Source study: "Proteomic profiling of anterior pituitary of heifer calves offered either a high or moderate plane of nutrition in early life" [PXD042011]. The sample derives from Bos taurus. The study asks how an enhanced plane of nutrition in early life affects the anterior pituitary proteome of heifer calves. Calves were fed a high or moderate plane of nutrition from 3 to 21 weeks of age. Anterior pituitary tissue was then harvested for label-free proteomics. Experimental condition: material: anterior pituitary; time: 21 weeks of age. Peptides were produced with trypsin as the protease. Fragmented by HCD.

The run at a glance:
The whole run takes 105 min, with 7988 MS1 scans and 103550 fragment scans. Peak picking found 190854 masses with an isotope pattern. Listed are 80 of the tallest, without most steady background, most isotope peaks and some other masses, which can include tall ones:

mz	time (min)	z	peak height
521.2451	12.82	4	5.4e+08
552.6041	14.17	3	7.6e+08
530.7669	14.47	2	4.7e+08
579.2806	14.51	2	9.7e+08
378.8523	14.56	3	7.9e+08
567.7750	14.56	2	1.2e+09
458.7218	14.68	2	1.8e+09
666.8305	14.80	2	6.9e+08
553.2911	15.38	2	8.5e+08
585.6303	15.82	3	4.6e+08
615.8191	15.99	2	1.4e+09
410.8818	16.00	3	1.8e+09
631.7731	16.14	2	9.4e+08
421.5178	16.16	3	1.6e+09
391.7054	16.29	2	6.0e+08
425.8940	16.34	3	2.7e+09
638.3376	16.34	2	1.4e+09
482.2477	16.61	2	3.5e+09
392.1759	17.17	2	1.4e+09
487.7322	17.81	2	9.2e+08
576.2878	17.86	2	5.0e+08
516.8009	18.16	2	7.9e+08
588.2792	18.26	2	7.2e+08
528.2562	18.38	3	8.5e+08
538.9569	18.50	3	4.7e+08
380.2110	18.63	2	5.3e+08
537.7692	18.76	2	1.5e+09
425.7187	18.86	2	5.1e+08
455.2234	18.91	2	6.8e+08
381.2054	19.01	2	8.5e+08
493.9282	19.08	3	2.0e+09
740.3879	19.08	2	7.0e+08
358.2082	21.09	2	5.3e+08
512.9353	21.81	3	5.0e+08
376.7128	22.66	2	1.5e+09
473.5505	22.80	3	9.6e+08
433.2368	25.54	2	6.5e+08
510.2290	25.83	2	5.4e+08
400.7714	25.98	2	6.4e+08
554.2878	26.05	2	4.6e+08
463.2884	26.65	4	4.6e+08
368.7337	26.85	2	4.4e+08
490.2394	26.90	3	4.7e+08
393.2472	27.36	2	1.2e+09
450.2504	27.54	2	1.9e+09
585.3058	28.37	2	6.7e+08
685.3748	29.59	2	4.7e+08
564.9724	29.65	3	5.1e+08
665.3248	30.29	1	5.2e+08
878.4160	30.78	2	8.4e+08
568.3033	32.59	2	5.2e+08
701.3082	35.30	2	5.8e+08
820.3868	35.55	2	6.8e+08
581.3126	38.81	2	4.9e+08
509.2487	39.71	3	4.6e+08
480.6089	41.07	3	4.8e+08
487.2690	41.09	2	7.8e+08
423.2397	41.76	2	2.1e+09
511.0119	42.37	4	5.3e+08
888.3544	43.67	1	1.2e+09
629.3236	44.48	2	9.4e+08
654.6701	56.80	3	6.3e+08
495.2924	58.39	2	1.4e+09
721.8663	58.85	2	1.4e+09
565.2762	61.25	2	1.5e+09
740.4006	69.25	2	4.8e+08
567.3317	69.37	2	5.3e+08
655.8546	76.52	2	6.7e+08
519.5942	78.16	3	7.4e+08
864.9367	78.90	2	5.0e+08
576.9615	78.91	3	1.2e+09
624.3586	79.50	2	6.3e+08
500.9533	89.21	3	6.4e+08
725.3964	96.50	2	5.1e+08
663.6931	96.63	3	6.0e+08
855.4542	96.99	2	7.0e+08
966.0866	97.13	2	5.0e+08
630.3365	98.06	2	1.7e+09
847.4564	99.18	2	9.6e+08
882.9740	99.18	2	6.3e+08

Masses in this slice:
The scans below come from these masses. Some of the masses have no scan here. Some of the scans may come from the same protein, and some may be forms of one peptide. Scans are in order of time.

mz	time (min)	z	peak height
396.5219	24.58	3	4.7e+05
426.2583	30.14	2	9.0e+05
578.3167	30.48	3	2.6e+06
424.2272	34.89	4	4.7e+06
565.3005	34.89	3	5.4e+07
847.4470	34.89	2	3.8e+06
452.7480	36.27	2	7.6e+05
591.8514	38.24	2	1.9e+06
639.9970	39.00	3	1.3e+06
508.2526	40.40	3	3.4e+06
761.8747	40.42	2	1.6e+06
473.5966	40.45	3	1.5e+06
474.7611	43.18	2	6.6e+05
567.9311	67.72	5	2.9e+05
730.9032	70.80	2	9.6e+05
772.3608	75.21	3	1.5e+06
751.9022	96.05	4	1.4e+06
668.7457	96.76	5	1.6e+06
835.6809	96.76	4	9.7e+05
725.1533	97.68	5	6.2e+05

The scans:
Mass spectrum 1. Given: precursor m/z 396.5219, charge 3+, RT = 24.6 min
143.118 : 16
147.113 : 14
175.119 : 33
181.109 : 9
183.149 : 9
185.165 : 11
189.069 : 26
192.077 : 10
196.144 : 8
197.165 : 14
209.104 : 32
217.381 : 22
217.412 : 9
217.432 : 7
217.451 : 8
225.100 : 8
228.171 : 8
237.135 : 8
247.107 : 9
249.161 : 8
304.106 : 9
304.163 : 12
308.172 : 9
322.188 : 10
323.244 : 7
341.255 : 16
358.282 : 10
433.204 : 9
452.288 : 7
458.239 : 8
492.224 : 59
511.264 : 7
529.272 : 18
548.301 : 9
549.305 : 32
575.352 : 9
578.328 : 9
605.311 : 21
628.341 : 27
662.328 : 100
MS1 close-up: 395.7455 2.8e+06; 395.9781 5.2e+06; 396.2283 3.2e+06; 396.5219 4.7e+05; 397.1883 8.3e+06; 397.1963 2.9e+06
ID: unassigned

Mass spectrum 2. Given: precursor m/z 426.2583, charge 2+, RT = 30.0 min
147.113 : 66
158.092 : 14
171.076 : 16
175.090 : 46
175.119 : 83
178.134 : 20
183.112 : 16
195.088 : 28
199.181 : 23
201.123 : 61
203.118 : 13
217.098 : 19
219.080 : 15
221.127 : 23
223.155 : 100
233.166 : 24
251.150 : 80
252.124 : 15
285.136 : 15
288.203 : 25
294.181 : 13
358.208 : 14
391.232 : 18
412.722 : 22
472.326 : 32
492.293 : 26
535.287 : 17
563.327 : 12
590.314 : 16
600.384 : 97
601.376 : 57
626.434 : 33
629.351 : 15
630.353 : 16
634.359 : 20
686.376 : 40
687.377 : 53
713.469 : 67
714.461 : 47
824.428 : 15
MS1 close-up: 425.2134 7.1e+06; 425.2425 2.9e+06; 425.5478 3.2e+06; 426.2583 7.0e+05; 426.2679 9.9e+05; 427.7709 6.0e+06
ID: HLELAIR (confident)
From: Histone H2A type 1 (P0C0S9) (or a close relative)
Identified fragments:
223.16	a2
175.12	y1
251.15	b2
601.38	y5
714.46	y6
472.33	y4
288.20	y2
158.09	y1-NH3

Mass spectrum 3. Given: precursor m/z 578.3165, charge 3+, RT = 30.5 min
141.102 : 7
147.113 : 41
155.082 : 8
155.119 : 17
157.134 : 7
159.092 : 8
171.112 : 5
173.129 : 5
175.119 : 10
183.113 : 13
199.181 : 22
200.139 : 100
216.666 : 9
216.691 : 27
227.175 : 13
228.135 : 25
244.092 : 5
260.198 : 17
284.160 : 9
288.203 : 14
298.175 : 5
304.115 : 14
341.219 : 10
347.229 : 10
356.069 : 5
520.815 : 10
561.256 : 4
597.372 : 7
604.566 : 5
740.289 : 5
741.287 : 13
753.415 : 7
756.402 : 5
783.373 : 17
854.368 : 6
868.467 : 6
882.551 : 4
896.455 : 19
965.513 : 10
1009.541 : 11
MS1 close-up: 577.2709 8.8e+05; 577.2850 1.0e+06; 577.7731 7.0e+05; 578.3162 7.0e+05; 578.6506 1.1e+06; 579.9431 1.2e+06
ID: NILLADQGSSHHITVK (fairly confident)
From: Desmoplakin (DSP, E1BKT9)
Identified fragments:
200.14	a2
147.11	y1
228.14	b2
965.51	y9
341.22	b3
347.23	y3
597.37	y5
753.42	y14^2

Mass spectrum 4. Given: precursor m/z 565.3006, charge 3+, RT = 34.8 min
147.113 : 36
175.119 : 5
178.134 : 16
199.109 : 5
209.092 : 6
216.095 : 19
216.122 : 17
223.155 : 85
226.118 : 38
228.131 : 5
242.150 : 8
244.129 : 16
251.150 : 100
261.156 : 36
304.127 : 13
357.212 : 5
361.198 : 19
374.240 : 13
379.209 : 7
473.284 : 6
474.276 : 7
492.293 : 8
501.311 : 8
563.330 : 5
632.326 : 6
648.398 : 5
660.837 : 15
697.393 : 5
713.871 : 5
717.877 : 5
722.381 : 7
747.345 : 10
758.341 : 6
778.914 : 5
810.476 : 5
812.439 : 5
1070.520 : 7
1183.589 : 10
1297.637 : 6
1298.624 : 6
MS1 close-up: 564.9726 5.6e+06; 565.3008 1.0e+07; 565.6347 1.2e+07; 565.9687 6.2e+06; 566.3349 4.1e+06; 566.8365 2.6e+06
ID: HLELAIRNDEELNK (confident)
From: Histone H2A type 1 (P0C0S9) (or a close relative)
Identified fragments:
251.15	b2
223.16	a2
261.16	y2
147.11	y1
244.13	y2-NH3
660.84	b11^2
374.24	y3
747.35	y6
474.28	b8^2
722.38	y12^2
632.33	y5
778.91	y13^2
713.87	y12-NH3^2
357.21	y3-NH3

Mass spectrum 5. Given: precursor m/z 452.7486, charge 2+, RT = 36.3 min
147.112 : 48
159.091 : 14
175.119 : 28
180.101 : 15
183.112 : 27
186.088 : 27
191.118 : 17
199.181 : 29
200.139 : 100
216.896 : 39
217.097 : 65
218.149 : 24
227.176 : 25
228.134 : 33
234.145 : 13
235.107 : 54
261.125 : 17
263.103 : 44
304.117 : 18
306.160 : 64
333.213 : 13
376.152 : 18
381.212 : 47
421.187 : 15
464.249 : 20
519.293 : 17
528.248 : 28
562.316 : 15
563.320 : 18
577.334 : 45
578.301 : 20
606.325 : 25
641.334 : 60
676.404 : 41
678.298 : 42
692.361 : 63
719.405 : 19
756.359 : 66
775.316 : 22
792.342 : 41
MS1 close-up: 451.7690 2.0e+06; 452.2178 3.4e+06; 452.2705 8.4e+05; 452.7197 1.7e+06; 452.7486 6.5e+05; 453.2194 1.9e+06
ID: ANLSWSVK (fairly confident)
From: Lysosomal alpha-mannosidase (MAN2B1, Q29451)
Identified fragments:
147.11	y1
186.09	b2
606.33	y5
719.41	y6
519.29	y4
159.09	imm W
333.21	y3

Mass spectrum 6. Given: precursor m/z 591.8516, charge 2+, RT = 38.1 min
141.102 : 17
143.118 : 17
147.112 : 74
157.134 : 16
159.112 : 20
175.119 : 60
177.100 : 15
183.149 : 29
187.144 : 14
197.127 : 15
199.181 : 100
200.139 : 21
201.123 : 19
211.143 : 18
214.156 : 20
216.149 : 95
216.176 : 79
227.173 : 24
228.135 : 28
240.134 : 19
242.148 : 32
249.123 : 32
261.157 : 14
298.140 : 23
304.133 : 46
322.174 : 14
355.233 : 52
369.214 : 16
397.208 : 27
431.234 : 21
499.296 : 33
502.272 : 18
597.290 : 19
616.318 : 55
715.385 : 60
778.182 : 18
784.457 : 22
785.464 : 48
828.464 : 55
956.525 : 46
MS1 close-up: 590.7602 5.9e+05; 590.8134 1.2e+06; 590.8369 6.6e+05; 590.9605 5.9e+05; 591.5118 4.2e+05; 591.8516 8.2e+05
ID: LIQLVNAQQR (confident)
From: Lysosomal alpha-mannosidase (MAN2B1, Q29451)
Identified fragments:
199.18	a2
175.12	y1
715.39	y6
828.46	y7
616.32	y5
355.23	b3
956.53	y8
227.17	b2
431.23	y3
502.27	y4

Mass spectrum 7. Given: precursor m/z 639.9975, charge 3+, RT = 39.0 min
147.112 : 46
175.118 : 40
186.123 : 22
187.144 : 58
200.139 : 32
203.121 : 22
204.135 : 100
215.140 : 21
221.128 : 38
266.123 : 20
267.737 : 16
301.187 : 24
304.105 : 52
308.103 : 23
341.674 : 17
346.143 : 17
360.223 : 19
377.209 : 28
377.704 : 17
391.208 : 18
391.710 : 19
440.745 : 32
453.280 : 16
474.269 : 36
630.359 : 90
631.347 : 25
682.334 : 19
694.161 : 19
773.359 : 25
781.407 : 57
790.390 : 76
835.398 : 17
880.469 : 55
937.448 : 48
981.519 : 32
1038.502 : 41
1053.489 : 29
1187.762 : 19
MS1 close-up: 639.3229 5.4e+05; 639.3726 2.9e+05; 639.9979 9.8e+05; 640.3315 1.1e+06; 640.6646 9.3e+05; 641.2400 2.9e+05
ID: HQRPYVVTFC[Carbamidomethyl]GVNGVGK (confident)
From: Signal recognition particle receptor subunit alpha (SRPRA, Q3MHE8)
Identified fragments:
204.14	y2
630.36	y7
790.39	y8
781.41	b6
880.47	b7
937.45	y9
147.11	y1
1038.50	y10
474.27	y5
981.52	b8
440.75	b7^2
773.36	y8-NH3
308.10	internal FC[Carbamidomethyl]
186.12	y2-H2O
266.12	b2
360.22	y4
682.33	b5
391.21	b6^2
341.67	b5^2

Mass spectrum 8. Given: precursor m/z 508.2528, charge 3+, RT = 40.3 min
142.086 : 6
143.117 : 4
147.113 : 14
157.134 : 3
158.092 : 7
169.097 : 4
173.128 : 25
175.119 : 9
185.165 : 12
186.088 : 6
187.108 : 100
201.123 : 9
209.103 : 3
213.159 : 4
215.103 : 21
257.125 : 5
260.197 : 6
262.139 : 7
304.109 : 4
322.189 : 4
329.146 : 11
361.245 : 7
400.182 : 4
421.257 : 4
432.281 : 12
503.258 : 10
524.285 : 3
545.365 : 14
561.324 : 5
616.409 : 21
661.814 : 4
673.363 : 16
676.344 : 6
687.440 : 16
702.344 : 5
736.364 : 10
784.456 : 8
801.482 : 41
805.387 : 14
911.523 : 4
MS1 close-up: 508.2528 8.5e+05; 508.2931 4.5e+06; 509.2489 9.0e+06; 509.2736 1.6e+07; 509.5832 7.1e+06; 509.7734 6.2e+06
ID: SLTREDMESVLDK (fairly confident)
From: Signal recognition particle receptor subunit alpha (SRPRA, Q3MHE8)
Identified fragments:
173.13	a2
147.11	y1
201.12	b2
262.14	y2
561.32	y5
702.34	b6
661.81	y11^2
Likely interfering peptide: HALVEADIGIQAER, 3+, precursor 507.94. Ions: y1 175.12, b2 209.10, b3 322.19, b4 421.26, y4 503.26, y6 673.36, b7 736.36

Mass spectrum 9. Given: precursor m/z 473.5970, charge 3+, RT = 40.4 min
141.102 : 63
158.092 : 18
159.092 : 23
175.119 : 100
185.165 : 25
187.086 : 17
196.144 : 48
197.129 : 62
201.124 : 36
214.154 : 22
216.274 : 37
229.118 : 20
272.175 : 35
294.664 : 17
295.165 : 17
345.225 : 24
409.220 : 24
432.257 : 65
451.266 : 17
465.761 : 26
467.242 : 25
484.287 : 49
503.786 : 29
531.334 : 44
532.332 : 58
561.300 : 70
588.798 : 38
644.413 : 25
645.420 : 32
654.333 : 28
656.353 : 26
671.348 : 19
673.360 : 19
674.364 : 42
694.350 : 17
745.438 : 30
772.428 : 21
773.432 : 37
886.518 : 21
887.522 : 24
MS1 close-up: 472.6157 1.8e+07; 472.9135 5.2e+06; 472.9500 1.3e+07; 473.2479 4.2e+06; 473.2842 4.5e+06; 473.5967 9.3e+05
ID: RDLVIQNEYLR (tentative)
From: Lysosomal alpha-mannosidase (MAN2B1, Q29451), if the peptide is right
Identified fragments:
175.12	y1
484.29	b4
158.09	y1-NH3
451.27	y3
694.35	y5

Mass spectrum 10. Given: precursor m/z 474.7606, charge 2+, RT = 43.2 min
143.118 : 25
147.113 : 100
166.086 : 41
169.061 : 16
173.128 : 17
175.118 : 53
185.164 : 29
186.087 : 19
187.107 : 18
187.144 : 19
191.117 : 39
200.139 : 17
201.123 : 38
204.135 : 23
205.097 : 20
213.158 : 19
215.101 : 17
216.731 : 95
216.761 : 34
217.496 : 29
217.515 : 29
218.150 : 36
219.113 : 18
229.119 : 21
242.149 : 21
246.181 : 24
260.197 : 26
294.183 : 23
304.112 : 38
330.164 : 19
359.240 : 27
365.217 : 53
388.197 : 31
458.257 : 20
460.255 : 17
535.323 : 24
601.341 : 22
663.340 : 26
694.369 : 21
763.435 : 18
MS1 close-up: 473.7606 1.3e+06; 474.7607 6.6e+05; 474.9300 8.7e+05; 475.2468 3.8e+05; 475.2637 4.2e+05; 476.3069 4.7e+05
ID: GQDLGIAFK (confident)
From: Heterogeneous nuclear ribonucleoprotein U (HNRNPU, A2VDN7)
Identified fragments:
147.11	y1
365.22	y3
535.32	y5
294.18	y2
242.15	internal GIA
186.09	b2
763.44	y7
169.06	b2-NH3

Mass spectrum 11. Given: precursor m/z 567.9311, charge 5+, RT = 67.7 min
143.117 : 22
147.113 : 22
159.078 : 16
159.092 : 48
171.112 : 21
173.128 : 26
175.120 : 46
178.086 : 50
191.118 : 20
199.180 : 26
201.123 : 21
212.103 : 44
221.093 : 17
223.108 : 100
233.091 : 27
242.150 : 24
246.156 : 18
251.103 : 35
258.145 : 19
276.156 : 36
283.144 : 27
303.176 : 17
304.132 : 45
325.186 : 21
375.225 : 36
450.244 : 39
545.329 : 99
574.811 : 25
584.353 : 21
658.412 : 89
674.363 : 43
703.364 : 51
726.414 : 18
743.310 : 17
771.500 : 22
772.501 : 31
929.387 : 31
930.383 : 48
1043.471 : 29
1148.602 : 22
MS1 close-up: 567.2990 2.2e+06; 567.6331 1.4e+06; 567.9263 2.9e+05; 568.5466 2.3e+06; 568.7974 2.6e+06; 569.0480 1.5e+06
ID: VTIAQGGVLPNIQAVLLPKKTESHH[Carbamidomethyl]K (doubtful); alternatively VTIAQGGVLPNIQAVLLPKKTESH[Carbamidomethyl]HK (doubtful); alternatively VTIAQGGVLPNIQAVLLPKK[Carbamidomethyl]TESHHK (doubtful); alternatively VTIAQGGVLPNIQAVLLPK[Carbamidomethyl]KTESHHK (doubtful)
From: Histone H2A type 1 (P0C0S9), if the peptide is right
Identified fragments (top candidate):
283.14	y4^2
173.13	a2
574.81	y9^2
147.11	y1
1148.60	y9
201.12	b2
726.41	b8

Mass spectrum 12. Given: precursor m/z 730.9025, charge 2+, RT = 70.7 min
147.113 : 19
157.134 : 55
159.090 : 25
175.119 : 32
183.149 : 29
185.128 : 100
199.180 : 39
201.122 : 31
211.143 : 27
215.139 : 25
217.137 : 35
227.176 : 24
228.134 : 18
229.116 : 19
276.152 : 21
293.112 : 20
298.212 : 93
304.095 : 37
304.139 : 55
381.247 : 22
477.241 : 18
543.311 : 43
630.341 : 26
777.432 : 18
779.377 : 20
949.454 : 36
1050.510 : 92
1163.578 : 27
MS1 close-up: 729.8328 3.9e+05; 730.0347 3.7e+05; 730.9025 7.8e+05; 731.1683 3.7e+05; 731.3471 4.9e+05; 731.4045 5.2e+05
ID: ALLLTGDFSPAVEK (confident)
From: Large ribosomal subunit protein mL46 (MRPL46, Q3SZ22)
Identified fragments:
185.13	b2
298.21	b3
1050.51	y10
157.13	a2
543.31	y5
199.18	internal LL-CO
949.45	y9
201.12	internal VE-CO
1163.58	y11
630.34	y6
215.14	internal LT
227.18	internal LL
276.15	y2
229.12	internal VE
147.11	y1

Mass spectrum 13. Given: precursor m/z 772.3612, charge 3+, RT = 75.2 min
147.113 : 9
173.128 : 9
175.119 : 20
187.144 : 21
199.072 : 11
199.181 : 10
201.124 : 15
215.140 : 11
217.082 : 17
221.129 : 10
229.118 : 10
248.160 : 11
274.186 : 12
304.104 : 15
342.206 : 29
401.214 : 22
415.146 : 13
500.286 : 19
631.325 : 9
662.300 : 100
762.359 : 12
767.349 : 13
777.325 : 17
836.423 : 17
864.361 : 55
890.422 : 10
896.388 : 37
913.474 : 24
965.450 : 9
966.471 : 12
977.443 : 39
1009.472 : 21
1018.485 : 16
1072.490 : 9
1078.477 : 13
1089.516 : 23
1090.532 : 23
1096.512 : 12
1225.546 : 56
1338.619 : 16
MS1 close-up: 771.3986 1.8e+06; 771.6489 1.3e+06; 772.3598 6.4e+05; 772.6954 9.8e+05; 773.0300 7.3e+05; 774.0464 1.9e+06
ID: RGYFNEELSEILSDPSDDTK (confident)
From: Desmoplakin (DSP, E1BKT9)
Identified fragments:
662.30	y6
1225.55	b10
864.36	y8
977.44	y9
896.39	b7
1090.53	y10
1009.47	b8
217.08	internal SE
777.33	y7
1338.62	b11
201.12	internal LS
415.15	internal DPSD
767.35	b6
1096.51	b9
199.07	internal SE-H2O
248.16	y2
173.13	internal LS-CO
147.11	y1
Likely interfering peptide: LDLIAQQMMPEVR, 2+, precursor 772.40. Ions: y1 175.12, b2 229.12, y2 274.19, b3 342.21, y4 500.29, y5 631.33, y6 762.36, y7 890.42, y8 1018.49, y9 1089.52

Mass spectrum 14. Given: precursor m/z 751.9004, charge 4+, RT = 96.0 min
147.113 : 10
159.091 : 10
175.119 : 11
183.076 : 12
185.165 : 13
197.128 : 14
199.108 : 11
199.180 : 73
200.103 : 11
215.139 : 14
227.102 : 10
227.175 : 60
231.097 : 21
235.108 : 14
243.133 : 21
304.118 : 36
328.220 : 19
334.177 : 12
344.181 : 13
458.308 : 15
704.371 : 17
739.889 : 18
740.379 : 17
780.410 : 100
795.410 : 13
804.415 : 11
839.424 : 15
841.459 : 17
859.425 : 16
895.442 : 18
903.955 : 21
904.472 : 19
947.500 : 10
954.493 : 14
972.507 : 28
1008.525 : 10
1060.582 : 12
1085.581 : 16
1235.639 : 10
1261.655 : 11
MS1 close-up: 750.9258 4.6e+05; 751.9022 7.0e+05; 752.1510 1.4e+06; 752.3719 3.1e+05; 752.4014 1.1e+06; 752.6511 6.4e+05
ID: LITPESTVMLLEAQAATGGIIDPHRNEK (confident)
From: Desmoplakin (DSP, E1BKT9)
Identified fragments:
780.41	y6
199.18	a2
227.18	b2
972.51	b9
903.96	y17^2
243.13	internal LE
328.22	b3
739.89	y14^2
895.44	y7
841.46	b8
704.37	y13^2
1085.58	b10
839.42	y16^2
954.49	b9-H2O
197.13	internal IT-H2O
215.14	internal IT
795.41	y15-NH3^2
199.11	internal TP
200.10	internal AQ
147.11	y1
1235.64	y11
227.10	internal PE
1008.53	y8

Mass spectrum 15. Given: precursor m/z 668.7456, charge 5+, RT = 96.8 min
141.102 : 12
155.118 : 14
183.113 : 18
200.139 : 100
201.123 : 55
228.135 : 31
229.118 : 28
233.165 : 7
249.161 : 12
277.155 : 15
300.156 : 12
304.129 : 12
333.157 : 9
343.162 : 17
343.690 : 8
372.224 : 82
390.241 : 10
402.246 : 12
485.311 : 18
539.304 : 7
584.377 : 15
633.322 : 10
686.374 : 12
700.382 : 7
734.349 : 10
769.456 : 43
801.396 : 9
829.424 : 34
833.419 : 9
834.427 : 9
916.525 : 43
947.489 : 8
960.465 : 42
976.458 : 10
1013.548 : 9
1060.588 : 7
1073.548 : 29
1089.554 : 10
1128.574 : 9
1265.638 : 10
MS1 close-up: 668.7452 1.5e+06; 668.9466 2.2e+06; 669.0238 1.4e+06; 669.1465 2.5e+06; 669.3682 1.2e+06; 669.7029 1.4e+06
ID: NIDLATPLHHTWTYQALVHDVLDFHLNR (fairly confident)
From: Sec1 family domain-containing protein 1 (SCFD1, A0AAA9RXC4)
Identified fragments:
200.14	a2
228.14	b2
343.16	b3
300.16	internal DLA
402.25	y3
686.37	y5
633.32	y10^2
1265.64	y10
801.40	y6
1128.57	y9
1013.55	y8
343.69	y5^2
539.30	y4
Likely interfering peptide: RLLEGMEM[Oxidation]IFGQVIPGAK, 3+, precursor 669.03. Ions: y4 372.22, y5 485.31, y6 584.38, b6 700.38, y8 769.46, b7 829.42, y9 916.53, b8 976.46

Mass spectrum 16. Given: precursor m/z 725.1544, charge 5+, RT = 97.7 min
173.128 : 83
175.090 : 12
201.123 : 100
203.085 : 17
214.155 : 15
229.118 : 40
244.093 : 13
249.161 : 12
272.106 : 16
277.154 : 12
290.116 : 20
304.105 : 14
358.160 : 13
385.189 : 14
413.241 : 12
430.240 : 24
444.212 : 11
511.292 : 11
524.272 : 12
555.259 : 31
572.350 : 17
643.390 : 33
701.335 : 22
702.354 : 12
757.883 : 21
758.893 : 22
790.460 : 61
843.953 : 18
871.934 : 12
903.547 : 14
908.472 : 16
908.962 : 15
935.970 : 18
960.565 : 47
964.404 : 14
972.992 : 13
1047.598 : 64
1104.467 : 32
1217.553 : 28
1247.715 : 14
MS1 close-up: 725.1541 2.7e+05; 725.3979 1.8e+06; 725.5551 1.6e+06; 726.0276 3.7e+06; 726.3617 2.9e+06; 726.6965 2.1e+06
ID: QLSEGWRPC[Carbamidomethyl]EVLMSNALAHLSGLKEDFAFC[Carbamidomethyl]R (tentative)
From: Lysosomal alpha-mannosidase (MAN2B1, Q29451), if the peptide is right
Identified fragments:
701.34	b6
908.96	y16-H2O^2
214.16	a2

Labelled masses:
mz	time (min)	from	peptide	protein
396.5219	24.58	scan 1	no label	-
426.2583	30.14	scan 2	HLELAIR	Histone H2A type 1 (P0C0S9) (or a close relative)
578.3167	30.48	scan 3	NILLADQGSSHHITVK	DSP
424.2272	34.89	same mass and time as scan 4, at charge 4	HLELAIRNDEELNK	Histone H2A type 1 (P0C0S9) (or a close relative)
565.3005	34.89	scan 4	HLELAIRNDEELNK	Histone H2A type 1 (P0C0S9) (or a close relative)
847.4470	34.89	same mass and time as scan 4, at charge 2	HLELAIRNDEELNK	Histone H2A type 1 (P0C0S9) (or a close relative)
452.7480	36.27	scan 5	ANLSWSVK	MAN2B1
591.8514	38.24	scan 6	LIQLVNAQQR	MAN2B1
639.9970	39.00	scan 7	HQRPYVVTFC[Carbamidomethyl]GVNGVGK	SRPRA
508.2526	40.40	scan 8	SLTREDMESVLDK	SRPRA
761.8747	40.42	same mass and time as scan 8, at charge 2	SLTREDMESVLDK	SRPRA
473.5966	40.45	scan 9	RDLVIQNEYLR (uncertain)	MAN2B1, if the peptide is right
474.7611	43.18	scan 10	GQDLGIAFK	HNRNPU
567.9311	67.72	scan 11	VTIAQGGVLPNIQAVLLPKKTESHH[Carbamidomethyl]K (only a guess)	Histone H2A type 1 (P0C0S9), if the peptide is right
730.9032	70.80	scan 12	ALLLTGDFSPAVEK	MRPL46
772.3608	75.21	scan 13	RGYFNEELSEILSDPSDDTK	DSP
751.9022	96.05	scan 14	LITPESTVMLLEAQAATGGIIDPHRNEK	DSP
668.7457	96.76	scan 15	NIDLATPLHHTWTYQALVHDVLDFHLNR	SCFD1
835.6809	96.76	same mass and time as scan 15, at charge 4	NIDLATPLHHTWTYQALVHDVLDFHLNR	SCFD1
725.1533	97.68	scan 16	QLSEGWRPC[Carbamidomethyl]EVLMSNALAHLSGLKEDFAFC[Carbamidomethyl]R (uncertain)	MAN2B1, if the peptide is right

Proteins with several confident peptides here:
- Scans 2 and 4: 2 peptides of Histone H2A type 1 (P0C0S9). These scans cover residues 83-96 of its 130 residues. Each could also come from a close relative. Scan 11 may belong here too.
- Scans 3, 13 and 14: 3 peptides of Desmoplakin (DSP, E1BKT9). These scans cover residues 700-715, 2049-2076 and 2404-2423 of its 2889 residues.
- Scans 5 and 6: 2 peptides of Lysosomal alpha-mannosidase (MAN2B1, Q29451). These scans cover residues 336-345 and 368-375 of its 999 residues. Scans 9 and 16 may belong here too.
- Scans 7 and 8: 2 peptides of Signal recognition particle receptor subunit alpha (SRPRA, Q3MHE8). These scans cover residues 333-345 and 416-432 of its 639 residues.